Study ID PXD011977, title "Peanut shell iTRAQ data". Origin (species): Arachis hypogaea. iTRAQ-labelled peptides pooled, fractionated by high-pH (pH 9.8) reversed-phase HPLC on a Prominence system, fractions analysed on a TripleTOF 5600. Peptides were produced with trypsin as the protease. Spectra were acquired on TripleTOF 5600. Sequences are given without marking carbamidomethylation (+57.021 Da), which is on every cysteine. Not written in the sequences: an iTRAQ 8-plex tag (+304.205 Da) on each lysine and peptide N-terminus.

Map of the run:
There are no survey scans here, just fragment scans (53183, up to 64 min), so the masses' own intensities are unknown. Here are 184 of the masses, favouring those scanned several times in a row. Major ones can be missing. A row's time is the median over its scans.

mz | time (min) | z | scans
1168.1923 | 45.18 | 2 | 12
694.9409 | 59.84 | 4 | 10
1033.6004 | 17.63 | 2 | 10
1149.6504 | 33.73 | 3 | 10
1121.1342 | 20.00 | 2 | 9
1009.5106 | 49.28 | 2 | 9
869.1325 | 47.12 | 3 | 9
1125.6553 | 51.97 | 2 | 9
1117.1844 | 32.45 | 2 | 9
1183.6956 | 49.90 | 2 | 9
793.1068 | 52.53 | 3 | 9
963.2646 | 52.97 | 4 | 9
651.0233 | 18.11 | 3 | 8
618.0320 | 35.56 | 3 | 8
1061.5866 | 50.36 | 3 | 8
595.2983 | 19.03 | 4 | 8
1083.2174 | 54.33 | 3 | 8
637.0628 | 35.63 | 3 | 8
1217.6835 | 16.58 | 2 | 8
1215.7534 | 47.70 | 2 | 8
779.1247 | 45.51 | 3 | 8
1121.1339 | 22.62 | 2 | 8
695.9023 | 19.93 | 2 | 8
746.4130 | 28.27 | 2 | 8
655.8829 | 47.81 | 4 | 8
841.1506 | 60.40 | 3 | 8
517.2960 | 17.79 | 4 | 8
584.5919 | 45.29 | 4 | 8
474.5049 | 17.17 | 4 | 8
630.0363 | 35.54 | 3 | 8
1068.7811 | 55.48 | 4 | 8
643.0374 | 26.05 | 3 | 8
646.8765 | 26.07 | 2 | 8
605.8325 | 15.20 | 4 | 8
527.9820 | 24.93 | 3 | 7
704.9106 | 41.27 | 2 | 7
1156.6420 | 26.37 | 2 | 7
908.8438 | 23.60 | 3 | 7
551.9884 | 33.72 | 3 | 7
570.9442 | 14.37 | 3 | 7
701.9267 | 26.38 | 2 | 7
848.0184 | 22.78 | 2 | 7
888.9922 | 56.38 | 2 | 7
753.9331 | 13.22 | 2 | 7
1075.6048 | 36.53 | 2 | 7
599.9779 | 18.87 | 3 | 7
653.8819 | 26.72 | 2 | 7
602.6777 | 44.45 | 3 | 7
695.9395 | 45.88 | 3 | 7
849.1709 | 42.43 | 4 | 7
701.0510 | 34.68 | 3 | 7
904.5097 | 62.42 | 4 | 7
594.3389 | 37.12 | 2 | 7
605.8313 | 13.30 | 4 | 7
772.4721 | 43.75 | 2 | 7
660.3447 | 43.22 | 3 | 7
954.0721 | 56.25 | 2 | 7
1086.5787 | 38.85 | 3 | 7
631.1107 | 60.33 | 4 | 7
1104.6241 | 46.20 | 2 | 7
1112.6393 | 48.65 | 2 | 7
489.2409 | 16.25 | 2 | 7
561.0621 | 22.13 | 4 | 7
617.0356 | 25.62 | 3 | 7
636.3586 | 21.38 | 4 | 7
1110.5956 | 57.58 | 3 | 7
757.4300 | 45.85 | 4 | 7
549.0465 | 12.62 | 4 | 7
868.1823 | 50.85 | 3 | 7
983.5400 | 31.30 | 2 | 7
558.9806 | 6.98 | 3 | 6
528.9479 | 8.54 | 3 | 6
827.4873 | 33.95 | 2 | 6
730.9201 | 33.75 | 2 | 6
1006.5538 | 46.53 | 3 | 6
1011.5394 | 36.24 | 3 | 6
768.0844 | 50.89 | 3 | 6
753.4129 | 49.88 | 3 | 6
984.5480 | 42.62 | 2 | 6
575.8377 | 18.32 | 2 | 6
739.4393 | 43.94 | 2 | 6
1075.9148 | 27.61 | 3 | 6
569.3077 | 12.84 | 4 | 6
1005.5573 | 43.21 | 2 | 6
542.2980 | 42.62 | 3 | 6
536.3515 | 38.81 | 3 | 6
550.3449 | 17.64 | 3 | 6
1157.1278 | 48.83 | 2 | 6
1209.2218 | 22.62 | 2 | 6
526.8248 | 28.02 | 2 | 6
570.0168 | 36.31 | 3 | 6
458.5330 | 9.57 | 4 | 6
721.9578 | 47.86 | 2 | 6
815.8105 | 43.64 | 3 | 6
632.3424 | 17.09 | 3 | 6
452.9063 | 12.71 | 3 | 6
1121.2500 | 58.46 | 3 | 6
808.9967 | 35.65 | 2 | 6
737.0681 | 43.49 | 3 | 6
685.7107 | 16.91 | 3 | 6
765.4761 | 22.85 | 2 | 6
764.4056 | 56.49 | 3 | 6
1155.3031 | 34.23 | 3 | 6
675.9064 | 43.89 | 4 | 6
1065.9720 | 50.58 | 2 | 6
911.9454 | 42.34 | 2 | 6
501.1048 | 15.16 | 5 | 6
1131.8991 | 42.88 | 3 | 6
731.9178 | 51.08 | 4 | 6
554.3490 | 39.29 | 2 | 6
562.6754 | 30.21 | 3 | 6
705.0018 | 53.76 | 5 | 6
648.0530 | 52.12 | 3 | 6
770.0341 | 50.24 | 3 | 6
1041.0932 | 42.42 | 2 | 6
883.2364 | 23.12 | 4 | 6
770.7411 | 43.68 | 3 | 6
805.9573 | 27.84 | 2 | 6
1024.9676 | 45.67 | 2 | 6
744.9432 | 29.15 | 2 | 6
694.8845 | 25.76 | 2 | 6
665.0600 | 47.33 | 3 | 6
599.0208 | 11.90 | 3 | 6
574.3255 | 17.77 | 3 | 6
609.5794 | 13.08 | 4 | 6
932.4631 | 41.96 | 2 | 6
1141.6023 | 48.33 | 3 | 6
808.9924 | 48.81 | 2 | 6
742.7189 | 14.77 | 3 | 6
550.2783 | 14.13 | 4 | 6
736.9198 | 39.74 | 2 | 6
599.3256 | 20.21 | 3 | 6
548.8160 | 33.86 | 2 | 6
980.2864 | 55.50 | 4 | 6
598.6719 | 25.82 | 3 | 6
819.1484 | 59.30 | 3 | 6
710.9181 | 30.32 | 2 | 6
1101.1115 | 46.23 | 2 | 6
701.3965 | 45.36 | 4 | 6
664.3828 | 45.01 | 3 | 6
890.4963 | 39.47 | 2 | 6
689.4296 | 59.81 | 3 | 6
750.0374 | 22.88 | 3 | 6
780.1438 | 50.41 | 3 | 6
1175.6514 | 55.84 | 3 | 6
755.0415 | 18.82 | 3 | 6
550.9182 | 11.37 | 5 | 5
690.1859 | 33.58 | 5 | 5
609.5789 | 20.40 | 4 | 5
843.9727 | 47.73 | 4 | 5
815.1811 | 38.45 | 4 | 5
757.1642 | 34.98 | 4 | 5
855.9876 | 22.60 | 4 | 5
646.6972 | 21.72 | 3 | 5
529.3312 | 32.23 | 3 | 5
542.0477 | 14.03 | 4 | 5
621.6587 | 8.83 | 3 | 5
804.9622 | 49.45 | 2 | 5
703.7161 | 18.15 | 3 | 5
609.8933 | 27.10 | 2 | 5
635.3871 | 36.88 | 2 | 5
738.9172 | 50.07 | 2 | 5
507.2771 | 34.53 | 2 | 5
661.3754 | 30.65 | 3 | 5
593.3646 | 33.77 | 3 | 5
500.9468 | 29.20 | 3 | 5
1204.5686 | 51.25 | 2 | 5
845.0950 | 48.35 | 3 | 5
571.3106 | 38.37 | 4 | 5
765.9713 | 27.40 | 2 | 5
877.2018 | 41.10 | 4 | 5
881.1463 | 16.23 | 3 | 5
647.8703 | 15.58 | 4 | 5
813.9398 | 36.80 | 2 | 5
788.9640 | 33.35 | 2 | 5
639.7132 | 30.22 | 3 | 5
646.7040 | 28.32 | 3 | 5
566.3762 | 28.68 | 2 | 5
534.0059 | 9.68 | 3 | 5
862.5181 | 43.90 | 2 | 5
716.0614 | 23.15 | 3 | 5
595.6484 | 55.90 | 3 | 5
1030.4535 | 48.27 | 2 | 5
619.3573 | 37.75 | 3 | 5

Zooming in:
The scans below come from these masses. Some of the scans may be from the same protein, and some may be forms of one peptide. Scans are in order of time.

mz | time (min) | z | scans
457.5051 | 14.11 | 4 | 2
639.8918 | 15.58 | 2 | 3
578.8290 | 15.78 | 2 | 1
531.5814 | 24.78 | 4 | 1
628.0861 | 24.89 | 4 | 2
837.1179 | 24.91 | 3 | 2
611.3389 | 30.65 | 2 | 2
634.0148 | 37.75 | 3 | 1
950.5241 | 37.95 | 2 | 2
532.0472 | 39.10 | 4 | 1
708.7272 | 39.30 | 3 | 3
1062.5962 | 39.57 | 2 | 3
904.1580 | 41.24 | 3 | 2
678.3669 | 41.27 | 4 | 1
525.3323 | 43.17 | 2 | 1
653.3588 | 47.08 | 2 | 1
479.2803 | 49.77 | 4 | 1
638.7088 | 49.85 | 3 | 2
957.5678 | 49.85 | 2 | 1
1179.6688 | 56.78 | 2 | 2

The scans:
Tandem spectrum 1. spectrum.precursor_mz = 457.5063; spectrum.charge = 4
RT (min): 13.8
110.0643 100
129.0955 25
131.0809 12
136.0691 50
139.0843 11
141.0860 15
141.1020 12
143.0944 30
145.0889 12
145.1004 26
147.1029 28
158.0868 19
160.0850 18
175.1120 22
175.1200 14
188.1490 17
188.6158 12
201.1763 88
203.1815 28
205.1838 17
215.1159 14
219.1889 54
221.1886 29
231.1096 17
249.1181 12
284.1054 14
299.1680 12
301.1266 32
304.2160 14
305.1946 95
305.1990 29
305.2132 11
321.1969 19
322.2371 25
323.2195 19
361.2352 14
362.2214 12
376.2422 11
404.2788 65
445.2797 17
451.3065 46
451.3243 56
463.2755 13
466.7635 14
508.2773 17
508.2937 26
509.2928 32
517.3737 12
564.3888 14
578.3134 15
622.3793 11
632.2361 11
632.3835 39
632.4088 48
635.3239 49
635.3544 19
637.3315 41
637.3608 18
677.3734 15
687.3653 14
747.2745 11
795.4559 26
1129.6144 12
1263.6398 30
Ion assignments: y1 +K 451.32; b1 +V 404.28; b2 +I 517.37; b3 +D 632.38; b4 +Y 795.46; b5(2+) +H 466.76; b8 +SED 1263.64; y6-NH3(2+) 508.28; tag ion 305.21
Possible identities: {"VIDYHSEDIK": "99%"}

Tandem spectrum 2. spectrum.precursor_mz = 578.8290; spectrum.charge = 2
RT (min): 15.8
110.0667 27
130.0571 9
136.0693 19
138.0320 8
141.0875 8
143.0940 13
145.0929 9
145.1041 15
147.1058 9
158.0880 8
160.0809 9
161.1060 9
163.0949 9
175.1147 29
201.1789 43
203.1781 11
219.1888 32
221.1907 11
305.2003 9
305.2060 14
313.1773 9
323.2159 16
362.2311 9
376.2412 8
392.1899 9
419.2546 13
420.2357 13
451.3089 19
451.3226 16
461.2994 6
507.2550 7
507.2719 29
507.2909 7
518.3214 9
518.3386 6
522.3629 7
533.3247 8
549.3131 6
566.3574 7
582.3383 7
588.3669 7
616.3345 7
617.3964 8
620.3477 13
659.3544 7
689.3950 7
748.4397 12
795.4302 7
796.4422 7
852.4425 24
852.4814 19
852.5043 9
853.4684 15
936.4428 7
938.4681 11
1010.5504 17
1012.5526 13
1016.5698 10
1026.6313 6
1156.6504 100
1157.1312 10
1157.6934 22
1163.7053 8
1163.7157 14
Ion assignments: y7 795.43; b1 +G 362.23; b2 +G 419.25; b3 +V 518.32; b4 +V 617.40; b5 +M 748.44; y3-NH3 392.19; prec 1156.65
Possible identities: {"GGVVMFSR": "90%"}

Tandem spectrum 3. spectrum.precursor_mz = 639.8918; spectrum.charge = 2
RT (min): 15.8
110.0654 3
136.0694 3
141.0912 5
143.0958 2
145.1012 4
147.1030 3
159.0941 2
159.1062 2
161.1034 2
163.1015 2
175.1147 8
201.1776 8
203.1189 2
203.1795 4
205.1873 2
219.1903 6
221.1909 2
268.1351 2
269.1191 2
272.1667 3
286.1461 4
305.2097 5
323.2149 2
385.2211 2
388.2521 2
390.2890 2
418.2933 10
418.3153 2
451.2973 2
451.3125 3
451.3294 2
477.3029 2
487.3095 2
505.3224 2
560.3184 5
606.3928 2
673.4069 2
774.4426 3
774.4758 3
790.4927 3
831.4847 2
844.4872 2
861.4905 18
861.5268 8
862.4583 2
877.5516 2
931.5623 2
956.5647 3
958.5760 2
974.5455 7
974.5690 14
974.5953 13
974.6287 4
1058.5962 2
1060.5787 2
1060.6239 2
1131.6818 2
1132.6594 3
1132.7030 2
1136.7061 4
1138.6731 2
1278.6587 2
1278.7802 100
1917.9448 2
Ion assignments: y1 +R 175.11; y5 560.32; y6 +I 673.41; y7 +T 774.44; y8 +S 861.49; b1 +I 418.29; b2 +S 505.32; b5 +TIA 790.49; y2-NH3 286.15; y3-NH3 385.22; b2-H2O 487.31; b7-H2O 958.58; tag ion 305.21
Possible identities: {"ISTIASVQR": "99%"}

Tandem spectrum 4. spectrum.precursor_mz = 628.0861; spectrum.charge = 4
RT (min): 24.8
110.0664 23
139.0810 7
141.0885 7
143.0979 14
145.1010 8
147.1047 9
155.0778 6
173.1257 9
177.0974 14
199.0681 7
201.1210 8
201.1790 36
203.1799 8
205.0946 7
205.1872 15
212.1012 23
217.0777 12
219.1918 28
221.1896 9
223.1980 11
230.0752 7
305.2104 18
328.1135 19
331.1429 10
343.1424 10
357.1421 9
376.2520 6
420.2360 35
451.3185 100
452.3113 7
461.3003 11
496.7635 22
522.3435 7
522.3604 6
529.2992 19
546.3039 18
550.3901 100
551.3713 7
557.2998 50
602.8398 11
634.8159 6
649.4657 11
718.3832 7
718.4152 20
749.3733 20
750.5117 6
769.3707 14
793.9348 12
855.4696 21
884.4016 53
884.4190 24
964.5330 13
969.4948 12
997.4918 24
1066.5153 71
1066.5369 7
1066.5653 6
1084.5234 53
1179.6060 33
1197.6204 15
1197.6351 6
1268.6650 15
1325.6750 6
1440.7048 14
Ion assignments: y1 +K 451.32; y2 +V 550.39; y3 +V 649.47; y4 +T 750.51; b1 +D 420.24; b2 +H 557.30; b4 +PD 769.37; b5 +D 884.40; b6 +I 997.49; b7 +S 1084.52; b8 +L 1197.62; b9 +A 1268.67; b9(2+) 634.82; b10 +G 1325.68; b11 +D 1440.70; b12(2+) +G 749.37; b7-H2O 1066.52; b8-H2O 1179.61; a2 529.30; a6 969.49; internal PDD 328.11
Possible identities: {"DHPDDISLAGDGFDTVVK": "99%"}

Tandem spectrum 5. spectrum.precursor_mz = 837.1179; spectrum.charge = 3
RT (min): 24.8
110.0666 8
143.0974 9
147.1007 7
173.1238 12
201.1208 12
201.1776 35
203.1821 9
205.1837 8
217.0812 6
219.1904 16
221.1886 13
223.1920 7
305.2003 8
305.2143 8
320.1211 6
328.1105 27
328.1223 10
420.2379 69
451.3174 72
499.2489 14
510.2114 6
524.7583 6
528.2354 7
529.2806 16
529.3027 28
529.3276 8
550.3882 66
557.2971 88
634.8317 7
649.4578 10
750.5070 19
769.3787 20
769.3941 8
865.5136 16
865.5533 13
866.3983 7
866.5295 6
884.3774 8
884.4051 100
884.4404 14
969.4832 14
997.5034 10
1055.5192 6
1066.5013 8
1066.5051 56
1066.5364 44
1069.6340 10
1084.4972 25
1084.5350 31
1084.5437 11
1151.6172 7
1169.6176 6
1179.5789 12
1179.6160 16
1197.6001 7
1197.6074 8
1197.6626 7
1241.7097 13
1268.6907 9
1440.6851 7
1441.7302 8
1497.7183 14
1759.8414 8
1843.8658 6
The same neutral mass as scan 4, at another charge and at about the same time. Recurring here: scan 4's b6, b7, b8, b11, y1, y2, y3 and y4.
Ion assignments: y1 +K 451.32; y2 +V 550.39; y3 +V 649.46; y4 +T 750.51; y5 +D 865.51; y7 +GF 1069.63; b1 +D 420.24; b2 +H 557.30; b4 +PD 769.38; b5 +D 884.41; b6 +I 997.50; b6(2+) 499.25; b7 +S 1084.54; b8 +L 1197.61; b9(2+) +A 634.83; b11 +GD 1440.69; b12 +G 1497.72; b14 +FD 1759.84; b5-H2O 866.40; b7-H2O 1066.51; b8-H2O 1179.58; a2 529.30; a8 1169.62; internal DT 217.08; internal PDDIS 528.24; tag ion 305.21
Possible identities: {"DHPDDISLAGDGFDTVVK": "99%"}

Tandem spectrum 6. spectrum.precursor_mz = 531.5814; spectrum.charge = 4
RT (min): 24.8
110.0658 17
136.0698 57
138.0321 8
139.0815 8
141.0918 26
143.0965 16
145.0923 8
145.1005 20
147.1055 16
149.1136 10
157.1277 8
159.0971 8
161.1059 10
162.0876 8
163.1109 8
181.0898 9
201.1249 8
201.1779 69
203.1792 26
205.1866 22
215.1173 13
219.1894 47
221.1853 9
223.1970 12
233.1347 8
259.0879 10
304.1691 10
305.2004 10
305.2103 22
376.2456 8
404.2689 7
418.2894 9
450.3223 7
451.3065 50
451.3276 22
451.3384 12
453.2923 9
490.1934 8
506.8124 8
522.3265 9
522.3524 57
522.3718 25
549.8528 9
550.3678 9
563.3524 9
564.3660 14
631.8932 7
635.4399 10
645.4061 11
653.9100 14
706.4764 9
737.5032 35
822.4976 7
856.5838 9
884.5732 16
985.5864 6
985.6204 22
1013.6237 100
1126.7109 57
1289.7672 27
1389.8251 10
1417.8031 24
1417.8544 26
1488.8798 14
Ion assignments: y2 +AK 522.35; y3 +I 635.44; y4 +A 706.48; b1 +K 737.50; b2 +F 884.57; b3 +E 1013.62; b4 +L 1126.71; b5 +Y 1289.77; b6 +Q 1417.85; b7 +A 1488.88; a2 856.58; a3 985.62; tag ion 305.21
Possible identities: {"KFELYQAIAK": "99%"}

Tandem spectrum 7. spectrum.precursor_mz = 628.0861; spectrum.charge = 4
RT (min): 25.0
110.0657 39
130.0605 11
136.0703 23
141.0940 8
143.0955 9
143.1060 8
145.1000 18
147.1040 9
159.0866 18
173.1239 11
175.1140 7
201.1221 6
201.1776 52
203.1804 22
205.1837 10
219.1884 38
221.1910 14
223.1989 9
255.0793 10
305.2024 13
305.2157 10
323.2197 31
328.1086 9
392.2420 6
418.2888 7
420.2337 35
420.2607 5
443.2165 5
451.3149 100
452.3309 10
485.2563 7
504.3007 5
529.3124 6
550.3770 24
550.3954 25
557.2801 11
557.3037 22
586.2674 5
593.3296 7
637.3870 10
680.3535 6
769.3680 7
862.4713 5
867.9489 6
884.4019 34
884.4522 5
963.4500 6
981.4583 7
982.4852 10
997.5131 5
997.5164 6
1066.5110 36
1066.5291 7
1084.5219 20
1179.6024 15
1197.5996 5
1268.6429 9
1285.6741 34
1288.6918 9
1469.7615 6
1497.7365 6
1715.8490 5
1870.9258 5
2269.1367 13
Same precursor as scan 4 and at about the same time. The peaks in common include that scan's b2, b4, b5, b7, b8, b9, y1 and y2.
Ion assignments: y1 +K 451.31; y2 +V 550.40; b1 +D 420.23; b2 +H 557.30; b4 +PD 769.37; b5 +D 884.40; b7 +IS 1084.52; b8 +L 1197.60; b9 +A 1268.64; b12 +GDG 1497.74; y14-NH3(2+) 862.47; b7-H2O 1066.51; b8-H2O 1179.60; a1 392.24; a2 529.31
Possible identities: {"DHPDDISLAGDGFDTVVK": "99%"}

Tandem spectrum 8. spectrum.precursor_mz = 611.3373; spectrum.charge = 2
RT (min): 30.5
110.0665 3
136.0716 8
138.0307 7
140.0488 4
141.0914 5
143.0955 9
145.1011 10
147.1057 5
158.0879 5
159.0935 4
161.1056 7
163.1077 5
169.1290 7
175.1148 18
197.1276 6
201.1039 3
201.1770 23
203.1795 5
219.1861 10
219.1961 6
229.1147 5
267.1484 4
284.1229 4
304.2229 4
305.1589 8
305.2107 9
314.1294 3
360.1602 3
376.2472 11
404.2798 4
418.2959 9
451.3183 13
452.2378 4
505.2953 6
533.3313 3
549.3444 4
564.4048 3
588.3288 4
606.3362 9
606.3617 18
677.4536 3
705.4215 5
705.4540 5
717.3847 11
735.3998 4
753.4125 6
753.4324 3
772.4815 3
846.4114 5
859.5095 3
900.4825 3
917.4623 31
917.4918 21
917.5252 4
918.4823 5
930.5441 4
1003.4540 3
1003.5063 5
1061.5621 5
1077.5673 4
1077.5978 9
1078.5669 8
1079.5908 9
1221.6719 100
Ion assignments: y5 717.38; y6 +E 846.41; b1 +A 376.25; b2 +E 505.30; b3 +T 606.34; b4 +F 753.41; b5 +F 900.48; y2-NH3 305.16; y3-NH3 452.24; b3-H2O 588.33; b4-H2O 735.40
Possible identities: {"AETFFFR": "90%"}

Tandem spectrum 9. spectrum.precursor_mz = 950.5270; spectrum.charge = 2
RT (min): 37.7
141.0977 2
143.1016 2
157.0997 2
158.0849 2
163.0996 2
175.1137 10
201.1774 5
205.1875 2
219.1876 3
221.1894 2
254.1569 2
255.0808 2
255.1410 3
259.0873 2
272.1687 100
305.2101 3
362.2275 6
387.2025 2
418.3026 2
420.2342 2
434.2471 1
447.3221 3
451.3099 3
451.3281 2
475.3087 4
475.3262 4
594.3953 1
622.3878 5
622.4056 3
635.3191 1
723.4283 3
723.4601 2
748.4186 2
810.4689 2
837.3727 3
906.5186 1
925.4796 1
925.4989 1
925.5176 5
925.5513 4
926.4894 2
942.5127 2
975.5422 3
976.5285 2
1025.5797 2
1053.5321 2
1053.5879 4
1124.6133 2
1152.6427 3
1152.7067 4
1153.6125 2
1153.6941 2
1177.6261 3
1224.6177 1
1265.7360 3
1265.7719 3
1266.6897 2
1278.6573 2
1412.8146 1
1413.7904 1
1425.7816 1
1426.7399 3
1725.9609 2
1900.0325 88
Ion assignments: y2 +PR 272.17; y3 +D 387.20; y5 +FT 635.32; y8 +QVL 975.54; y11 +TSD 1278.66; b1 +G 362.23; b2 +L 475.33; b3 +F 622.39; b4 +T 723.43; b5 +S 810.47; b6 +D 925.50; b7 +Q 1053.53; b8 +V 1152.64; b9 +L 1265.74; y2-NH3 255.14; a2 447.32; a3 594.40; prec 1900.03
Possible identities: {"GLFTSDQVLFTDPR": "99%"}

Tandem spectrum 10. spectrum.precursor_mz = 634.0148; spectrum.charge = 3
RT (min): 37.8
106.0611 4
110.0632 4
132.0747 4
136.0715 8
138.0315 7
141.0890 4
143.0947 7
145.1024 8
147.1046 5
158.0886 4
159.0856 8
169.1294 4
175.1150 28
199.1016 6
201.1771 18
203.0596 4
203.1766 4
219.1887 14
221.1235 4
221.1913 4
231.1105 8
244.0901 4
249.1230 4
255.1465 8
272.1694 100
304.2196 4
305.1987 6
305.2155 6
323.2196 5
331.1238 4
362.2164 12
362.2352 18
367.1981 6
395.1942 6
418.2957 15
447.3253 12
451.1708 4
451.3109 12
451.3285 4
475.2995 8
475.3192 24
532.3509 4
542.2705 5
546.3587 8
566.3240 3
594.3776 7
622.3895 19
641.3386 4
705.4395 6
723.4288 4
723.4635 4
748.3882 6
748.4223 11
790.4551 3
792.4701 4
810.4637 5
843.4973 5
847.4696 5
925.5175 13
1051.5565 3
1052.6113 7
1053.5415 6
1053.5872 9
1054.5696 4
Same neutral mass as scan 9, in a different charge state and at about the same time. The peaks in common include scan 9's b1, b2, b3, b4, b5, b7 and y2.
Ion assignments: y2 +PR 272.17; y6 748.39; y7 +V 847.47; b1 +G 362.24; b2 +L 475.32; b3 +F 622.39; b4 +T 723.43; b5 +S 810.46; b7 +DQ 1053.54; y2-NH3 255.15; b5-H2O 792.47; a2 447.33; internal SDQ 331.12
Possible identities: {"GLFTSDQVLFTDPR": "99%"}

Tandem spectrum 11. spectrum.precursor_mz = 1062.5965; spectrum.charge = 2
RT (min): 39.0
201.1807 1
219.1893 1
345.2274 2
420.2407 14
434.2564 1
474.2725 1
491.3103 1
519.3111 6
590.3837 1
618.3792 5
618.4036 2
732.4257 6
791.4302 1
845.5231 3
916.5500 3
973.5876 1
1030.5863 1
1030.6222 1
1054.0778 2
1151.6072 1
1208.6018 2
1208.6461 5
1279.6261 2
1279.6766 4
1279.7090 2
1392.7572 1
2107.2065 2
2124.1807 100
Ion assignments: y3 +LGR 345.23; y4 +E 474.27; y10 1151.61; y11 +G 1208.60; y12 +A 1279.63; y13 +L 1392.76; b1 +D 420.24; b2 +V 519.31; b3 +V 618.38; b4 +N 732.43; b5 +L 845.52; b6 +A 916.55; b8 +GG 1030.59; a2 491.31; a3 590.38; prec-NH3(2+) 1054.08
Possible identities: {"DVVNLAGGPFYNVELGR": "99%"}

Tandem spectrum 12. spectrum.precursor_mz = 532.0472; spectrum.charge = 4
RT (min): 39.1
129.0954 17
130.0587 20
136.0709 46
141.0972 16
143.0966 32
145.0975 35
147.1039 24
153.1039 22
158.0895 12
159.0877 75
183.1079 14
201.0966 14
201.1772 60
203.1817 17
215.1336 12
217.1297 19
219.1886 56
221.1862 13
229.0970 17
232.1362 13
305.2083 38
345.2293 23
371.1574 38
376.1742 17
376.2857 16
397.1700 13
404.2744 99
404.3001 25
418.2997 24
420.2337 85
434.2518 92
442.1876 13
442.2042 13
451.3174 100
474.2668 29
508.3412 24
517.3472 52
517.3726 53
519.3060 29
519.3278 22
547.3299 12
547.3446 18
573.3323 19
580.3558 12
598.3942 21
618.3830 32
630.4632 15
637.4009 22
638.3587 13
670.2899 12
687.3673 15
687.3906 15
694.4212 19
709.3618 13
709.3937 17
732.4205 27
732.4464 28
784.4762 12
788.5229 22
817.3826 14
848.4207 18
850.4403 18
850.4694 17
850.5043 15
Ion assignments: y2 +GR 232.14; y3 +L 345.23; y4 +E 474.27; y5 +V 573.33; y6 +N 687.37; y7 +Y 850.44; b1 +D 420.23; b2 +V 519.31; b3 +V 618.38; b4 +N 732.42; y1-NH3 158.09
Possible identities: {"DVVNLAGGPFYNVELGR isolated at M+1": "98%"}

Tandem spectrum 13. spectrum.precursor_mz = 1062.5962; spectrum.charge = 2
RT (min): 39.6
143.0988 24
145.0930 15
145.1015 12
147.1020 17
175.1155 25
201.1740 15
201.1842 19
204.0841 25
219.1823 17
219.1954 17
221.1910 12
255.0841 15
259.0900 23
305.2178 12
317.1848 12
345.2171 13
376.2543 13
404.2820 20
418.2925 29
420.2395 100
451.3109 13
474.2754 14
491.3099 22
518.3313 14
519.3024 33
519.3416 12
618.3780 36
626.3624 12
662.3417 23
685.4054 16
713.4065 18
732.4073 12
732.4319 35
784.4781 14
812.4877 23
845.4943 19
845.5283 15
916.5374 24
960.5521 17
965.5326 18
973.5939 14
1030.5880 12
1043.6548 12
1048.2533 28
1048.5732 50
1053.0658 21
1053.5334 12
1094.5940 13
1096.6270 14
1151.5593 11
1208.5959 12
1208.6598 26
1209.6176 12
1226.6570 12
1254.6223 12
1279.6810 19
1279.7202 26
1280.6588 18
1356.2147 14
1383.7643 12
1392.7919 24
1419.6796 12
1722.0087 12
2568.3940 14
Same precursor as scan 11. Shared peaks include scan 11's b1, b2, b3, b6, b8, y4 and y11.
Ion assignments: y1 +R 175.12; y3 +LG 345.22; y4 +E 474.28; y10 1151.56; y11 +G 1208.60; b1 +D 420.24; b2 +V 519.30; b3 +V 618.38; b4 +N 732.41; b5 +L 845.49; b6 +A 916.54; b8 +GG 1030.59; a2 491.31
Possible identities: {"DVVNLAGGPFYNVELGR": "99%"}

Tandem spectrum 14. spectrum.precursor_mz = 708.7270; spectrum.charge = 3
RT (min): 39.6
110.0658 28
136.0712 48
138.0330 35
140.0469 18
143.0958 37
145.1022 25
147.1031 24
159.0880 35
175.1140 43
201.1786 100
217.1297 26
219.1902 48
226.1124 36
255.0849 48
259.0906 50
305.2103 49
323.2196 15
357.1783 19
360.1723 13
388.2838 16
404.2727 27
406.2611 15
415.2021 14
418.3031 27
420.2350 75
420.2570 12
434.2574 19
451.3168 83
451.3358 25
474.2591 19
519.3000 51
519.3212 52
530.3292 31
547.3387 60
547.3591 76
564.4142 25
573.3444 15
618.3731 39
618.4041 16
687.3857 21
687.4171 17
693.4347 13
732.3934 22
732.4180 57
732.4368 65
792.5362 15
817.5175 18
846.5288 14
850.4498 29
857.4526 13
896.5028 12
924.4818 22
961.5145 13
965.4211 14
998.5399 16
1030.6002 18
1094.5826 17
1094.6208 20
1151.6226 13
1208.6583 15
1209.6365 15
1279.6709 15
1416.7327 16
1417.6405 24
Same neutral mass as scan 13, at another charge and at about the same time. The peaks in common include that scan's b1, b2, b3, b4 and b8.
Ion assignments: y4 474.26; y5 +V 573.34; y6 +N 687.39; y7 +Y 850.45; y9 +PF 1094.58; b1 +D 420.24; b2 +V 519.30; b3 +V 618.37; b4 +N 732.42; b8 1030.60
Possible identities: {"DVVNLAGGPFYNVELGR": "99%"}

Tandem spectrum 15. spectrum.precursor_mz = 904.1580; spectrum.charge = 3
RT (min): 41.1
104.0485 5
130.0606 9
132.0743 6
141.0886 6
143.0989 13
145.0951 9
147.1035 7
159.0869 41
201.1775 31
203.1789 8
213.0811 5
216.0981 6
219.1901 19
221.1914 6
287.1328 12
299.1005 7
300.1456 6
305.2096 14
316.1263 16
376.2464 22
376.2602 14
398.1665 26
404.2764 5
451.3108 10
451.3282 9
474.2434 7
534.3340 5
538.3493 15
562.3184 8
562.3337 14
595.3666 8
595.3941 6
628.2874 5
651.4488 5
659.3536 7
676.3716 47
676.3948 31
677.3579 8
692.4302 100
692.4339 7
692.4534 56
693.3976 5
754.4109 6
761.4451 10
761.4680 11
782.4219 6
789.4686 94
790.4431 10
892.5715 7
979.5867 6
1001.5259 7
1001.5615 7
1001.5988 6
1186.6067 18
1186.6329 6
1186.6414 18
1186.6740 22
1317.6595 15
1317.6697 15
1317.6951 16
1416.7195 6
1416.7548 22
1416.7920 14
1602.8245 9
Ion assignments: y1 +K 451.31; y2 +S 538.35; y3 +G 595.37; y4 +P 692.43; y7 +SSL 979.59; b1 +A 376.25; b2 +W 562.33; b3 +N 676.37; b4 +L 789.47; b6 +PD 1001.53; b8 +GQ 1186.61; b9 +M 1317.66; b10 +V 1416.72; b11 +W 1602.82; b3-NH3 659.35; a2 534.33; internal PDGQ 398.17; tag ion 305.21
Possible identities: {"AWNLPDGQMVWESSLPGSK": "99%"}

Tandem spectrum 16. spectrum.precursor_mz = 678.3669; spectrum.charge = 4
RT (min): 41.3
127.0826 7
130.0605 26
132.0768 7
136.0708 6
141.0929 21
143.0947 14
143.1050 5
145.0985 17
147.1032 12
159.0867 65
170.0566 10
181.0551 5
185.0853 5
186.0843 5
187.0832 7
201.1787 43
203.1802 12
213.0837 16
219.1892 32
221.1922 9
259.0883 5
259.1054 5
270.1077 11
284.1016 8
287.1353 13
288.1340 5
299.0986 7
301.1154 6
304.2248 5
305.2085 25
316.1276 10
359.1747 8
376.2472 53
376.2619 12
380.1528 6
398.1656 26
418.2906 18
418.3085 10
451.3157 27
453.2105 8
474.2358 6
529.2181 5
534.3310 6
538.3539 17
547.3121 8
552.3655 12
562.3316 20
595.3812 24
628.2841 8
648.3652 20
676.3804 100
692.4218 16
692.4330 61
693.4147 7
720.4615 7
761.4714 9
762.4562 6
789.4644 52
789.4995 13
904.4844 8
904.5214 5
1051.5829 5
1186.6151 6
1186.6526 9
Same neutral mass as scan 15, at another charge and at about the same time. Shared peaks include that scan's b2, b3, b4, b8, y1, y2, y3 and y4.
Ion assignments: y1 +K 451.32; y2 +S 538.35; y3 +G 595.38; y4 +P 692.42; b1 +A 376.25; b2 +W 562.33; b3 +N 676.38; b4 +L 789.46; b8 1186.62; a2 534.33; a3 648.37; internal PDG 270.11; internal DGQ 301.12; internal QMV 359.17; internal PDGQ 398.17
Possible identities: {"AWNLPDGQMVWESSLPGSK": "99%"}

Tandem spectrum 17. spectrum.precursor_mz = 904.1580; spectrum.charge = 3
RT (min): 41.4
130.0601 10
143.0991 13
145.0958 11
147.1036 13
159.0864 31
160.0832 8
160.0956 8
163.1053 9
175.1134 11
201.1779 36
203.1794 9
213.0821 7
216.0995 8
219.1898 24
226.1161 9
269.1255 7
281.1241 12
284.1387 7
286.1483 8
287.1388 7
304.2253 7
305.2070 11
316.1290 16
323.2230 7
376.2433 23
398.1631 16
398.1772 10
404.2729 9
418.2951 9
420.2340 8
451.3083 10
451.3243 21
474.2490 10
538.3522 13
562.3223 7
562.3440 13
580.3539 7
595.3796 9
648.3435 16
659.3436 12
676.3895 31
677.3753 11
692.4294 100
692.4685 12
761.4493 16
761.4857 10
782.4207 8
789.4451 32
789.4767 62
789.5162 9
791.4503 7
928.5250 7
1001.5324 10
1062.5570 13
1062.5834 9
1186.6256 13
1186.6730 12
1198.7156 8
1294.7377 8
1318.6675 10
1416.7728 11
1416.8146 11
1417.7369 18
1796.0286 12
Same precursor as scan 15 and at about the same time. Shared peaks include that scan's b1, b2, b6, b8, y2, y3 and y4.
Ion assignments: y1 +K 451.32; y2 +S 538.35; y3 +G 595.38; y4 +P 692.43; b1 +A 376.24; b2 +W 562.32; b4 +NL 789.45; b6 +PD 1001.53; b8 +GQ 1186.63; b3-NH3 659.34
Possible identities: {"AWNLPDGQMVWESSLPGSK": "99%"}

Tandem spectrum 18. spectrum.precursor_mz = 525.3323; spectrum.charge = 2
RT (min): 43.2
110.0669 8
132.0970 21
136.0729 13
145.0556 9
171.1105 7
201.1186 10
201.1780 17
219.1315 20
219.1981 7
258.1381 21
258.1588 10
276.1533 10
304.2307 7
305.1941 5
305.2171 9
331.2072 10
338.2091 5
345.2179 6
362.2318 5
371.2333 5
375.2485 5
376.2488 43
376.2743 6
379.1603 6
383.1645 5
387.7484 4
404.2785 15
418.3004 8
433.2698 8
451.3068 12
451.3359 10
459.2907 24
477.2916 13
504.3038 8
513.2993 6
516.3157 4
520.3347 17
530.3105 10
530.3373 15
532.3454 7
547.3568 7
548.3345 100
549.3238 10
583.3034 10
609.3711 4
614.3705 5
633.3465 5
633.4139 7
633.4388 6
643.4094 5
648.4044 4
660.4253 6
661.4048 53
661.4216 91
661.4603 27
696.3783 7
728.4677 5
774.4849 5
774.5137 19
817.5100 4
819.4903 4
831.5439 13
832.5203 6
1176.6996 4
Ion assignments: y2 +SL 219.13; y3 +G 276.15; b1 +A 376.25; b2 +T 477.29; b3 +A 548.33; b4 +L 661.42; b5 +L 774.51; y4-H2O 371.23; b2-H2O 459.29; b4-H2O 643.41; a3 520.33; prec-H2O(2+) 516.32; internal LG 171.11
Possible identities: {"ATALLGSL": "99%"}

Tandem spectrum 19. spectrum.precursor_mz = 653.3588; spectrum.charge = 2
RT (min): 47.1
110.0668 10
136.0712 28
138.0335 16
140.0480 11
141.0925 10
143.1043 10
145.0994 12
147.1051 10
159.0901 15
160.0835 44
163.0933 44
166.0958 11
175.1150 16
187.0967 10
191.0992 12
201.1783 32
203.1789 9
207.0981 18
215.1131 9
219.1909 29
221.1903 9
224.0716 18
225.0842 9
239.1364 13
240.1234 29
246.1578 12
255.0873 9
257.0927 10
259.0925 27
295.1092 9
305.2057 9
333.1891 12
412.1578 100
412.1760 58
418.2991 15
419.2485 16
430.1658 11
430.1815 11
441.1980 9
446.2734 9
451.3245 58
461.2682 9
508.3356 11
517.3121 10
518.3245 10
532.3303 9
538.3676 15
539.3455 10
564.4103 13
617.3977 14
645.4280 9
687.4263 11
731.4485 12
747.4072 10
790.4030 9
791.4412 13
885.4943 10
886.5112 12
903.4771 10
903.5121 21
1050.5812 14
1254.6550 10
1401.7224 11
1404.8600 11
Ion assignments: none
Possible identities: no reliable match

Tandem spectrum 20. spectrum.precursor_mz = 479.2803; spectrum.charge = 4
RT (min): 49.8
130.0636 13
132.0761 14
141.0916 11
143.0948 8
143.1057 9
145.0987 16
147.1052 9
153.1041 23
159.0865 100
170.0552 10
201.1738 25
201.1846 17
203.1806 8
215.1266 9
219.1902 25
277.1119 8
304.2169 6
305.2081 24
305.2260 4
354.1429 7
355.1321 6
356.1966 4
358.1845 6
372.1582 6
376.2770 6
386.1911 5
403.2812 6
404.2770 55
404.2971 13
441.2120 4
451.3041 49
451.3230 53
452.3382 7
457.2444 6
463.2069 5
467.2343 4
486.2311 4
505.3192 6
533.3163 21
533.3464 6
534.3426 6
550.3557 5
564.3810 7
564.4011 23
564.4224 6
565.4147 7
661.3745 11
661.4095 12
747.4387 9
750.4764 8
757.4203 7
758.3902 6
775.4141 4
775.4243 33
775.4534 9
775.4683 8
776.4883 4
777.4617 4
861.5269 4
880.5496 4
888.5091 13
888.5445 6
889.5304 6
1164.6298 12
Ion assignments: y1 +K 451.32; y2 +L 564.40; y3 +W 750.48; b1 +V 404.28; b2 +E 533.32; b3 +Q 661.37; b4 +N 775.42; b5 +L 888.51; b7 +FE 1164.63; y4-H2O 861.53; b4-H2O 757.42; b4-NH3 758.39; a2 505.32
Possible identities: {"VEQNLFEWLK": "99%"}

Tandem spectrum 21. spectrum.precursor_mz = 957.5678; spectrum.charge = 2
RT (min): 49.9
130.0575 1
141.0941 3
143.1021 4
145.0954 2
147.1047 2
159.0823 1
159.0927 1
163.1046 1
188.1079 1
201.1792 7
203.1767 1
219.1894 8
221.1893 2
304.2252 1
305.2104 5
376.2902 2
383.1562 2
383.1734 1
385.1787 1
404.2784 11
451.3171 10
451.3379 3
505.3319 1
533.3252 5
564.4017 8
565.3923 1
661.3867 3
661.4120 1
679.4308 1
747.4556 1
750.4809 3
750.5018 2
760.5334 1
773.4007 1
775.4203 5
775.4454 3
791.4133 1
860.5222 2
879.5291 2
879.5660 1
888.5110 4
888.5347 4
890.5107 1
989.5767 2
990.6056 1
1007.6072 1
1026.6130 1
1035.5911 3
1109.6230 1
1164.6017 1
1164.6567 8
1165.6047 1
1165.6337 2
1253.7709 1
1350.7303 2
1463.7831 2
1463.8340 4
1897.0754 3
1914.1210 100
Same neutral mass as scan 20, at another charge and at about the same time. Shared peaks include scan 20's b1, b2, b3, b4, b5, y1, y2 and y3.
Ion assignments: y1 +K 451.32; y2 +L 564.40; y3 +W 750.48; y4 +E 879.53; y5 +F 1026.61; b1 +V 404.28; b2 +E 533.33; b3 +Q 661.39; b4 +N 775.42; b5 +L 888.51; b6 +F 1035.59; b7 +E 1164.60; b9 +WL 1463.78; a1 376.29; a2 505.33; immonium W 159.09; tag ion 305.21; b7+i 1165.60
Possible identities: {"VEQNLFEWLK": "99%"}

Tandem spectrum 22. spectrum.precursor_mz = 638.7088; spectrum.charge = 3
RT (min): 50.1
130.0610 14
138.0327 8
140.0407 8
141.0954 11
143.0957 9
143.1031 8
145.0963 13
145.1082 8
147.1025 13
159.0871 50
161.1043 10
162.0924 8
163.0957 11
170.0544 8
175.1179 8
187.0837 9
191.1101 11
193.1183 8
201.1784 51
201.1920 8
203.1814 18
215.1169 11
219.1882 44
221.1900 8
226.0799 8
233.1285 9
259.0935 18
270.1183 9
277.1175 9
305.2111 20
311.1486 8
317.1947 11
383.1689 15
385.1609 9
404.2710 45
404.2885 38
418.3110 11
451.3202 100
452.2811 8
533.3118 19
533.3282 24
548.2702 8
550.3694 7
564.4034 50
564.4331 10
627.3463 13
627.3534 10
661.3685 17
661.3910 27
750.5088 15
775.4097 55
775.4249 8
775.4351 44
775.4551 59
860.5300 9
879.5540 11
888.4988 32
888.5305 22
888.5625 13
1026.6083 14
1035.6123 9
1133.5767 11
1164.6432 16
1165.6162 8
Same neutral mass as scan 20, at another charge and at about the same time. Shared peaks include that scan's b2, b4, b5, b7, y1 and y2.
Ion assignments: y1 +K 451.32; y2 +L 564.40; y5 +FEW 1026.61; y7(2+) +NL 627.35; b1 +V 404.29; b2 +E 533.33; b3 +Q 661.39; b4 +N 775.42; b5 +L 888.50; b7 +FE 1164.64
Possible identities: {"VEQNLFEWLK": "99%"}

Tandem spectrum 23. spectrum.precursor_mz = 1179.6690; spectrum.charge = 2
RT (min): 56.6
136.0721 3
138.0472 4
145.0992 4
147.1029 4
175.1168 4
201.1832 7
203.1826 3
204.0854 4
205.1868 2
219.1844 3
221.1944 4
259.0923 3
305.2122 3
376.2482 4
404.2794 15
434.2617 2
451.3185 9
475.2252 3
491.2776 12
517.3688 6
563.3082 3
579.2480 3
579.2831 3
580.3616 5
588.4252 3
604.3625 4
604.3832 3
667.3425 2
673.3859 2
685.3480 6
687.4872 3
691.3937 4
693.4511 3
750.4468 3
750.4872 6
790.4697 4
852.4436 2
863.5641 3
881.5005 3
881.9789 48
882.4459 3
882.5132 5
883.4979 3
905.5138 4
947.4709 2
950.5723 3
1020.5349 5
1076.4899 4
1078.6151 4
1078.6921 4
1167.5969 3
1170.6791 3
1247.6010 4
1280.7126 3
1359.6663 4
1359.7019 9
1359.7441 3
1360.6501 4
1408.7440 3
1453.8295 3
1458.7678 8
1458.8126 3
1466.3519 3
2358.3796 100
Ion assignments: y1 +K 451.32; y2 +E 580.36; y3 +L 693.45; y5 +LG 863.56; y6 +S 950.57; y10 1453.83; b1 +A 376.25; b2 +D 491.28; b3 +I 604.36; b4 +S 691.39; b5 +V 790.47; b7 +DD 1020.53; b8 +F 1167.60; b10 +LQ 1408.74; b4-H2O 673.39; tag ion 305.21
Possible identities: {"ADISVDDFLQSLGLEK": "99%"}

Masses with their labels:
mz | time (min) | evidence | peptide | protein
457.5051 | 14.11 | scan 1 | VIDYHSEDIK | Enoyl reductase (ER) domain-containing protein (A0A445B6U9)
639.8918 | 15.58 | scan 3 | ISTIASVQR | Peroxidase (A0A445ENL7)
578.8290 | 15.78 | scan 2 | GGVVMFSR | Enoyl reductase (ER) domain-containing protein (A0A445B6U9)
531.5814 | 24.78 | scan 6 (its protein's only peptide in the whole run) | KFELYQAIAK | Uncharacterized protein (A0A445CW74) (rests on one peptide)
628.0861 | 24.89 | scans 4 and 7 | DHPDDISLAGDGFDTVVK | Peroxidase (A0A445ENL7)
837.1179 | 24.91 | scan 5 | DHPDDISLAGDGFDTVVK | Peroxidase (A0A445ENL7)
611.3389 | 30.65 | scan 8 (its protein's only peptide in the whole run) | AETFFFR | Cupin type-1 domain-containing protein (A0A444YGS2) (rests on one peptide)
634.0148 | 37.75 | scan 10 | GLFTSDQVLFTDPR | Peroxidase (A0A445ENL7)
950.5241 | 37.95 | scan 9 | GLFTSDQVLFTDPR | Peroxidase (A0A445ENL7)
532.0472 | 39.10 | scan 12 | DVVNLAGGPFYNVELGR isolated at M+1 | Peroxidase (A0A445ENL7)
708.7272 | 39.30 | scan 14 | DVVNLAGGPFYNVELGR | Peroxidase (A0A445ENL7)
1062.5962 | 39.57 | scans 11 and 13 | DVVNLAGGPFYNVELGR | Peroxidase (A0A445ENL7)
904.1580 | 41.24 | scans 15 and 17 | AWNLPDGQMVWESSLPGSK | ER membrane protein complex subunit 1 (A0A445B4I2)
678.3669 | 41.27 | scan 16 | AWNLPDGQMVWESSLPGSK | ER membrane protein complex subunit 1 (A0A445B4I2)
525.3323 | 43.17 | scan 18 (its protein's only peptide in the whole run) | ATALLGSL | Tyrosine decarboxylase (A0A444YMG0) (rests on one peptide)
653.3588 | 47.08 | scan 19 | unlabelled | -
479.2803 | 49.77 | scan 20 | VEQNLFEWLK | ER membrane protein complex subunit 1 (A0A445B4I2)
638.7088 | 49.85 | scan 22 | VEQNLFEWLK | ER membrane protein complex subunit 1 (A0A445B4I2)
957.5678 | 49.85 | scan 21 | VEQNLFEWLK | ER membrane protein complex subunit 1 (A0A445B4I2)
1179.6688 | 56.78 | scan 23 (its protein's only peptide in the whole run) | ADISVDDFLQSLGLEK | SAM domain-containing protein (A0A445BMX8) (rests on one peptide)

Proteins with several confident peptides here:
- Scans 1 and 2: 2 peptides of Enoyl reductase (ER) domain-containing protein (Ahy_A10g049260, A0A445B6U9). These scans cover residues 173-180 and 480-489 of its 633 residues.
- Scans 3, 4, 5, 7, 9, 10, 11, 12, 13 and 14: 4 peptides of Peroxidase (Ahy_A01g001543, A0A445ENL7). These scans cover residues 90-107, 134-150, 155-163 and 268-281 of its 328 residues.
- Scans 15, 16, 17, 20, 21 and 22: 2 peptides of ER membrane protein complex subunit 1 (Ahy_A10g048168, A0A445B4I2). These scans cover residues 109-127 and 433-442 of its 981 residues.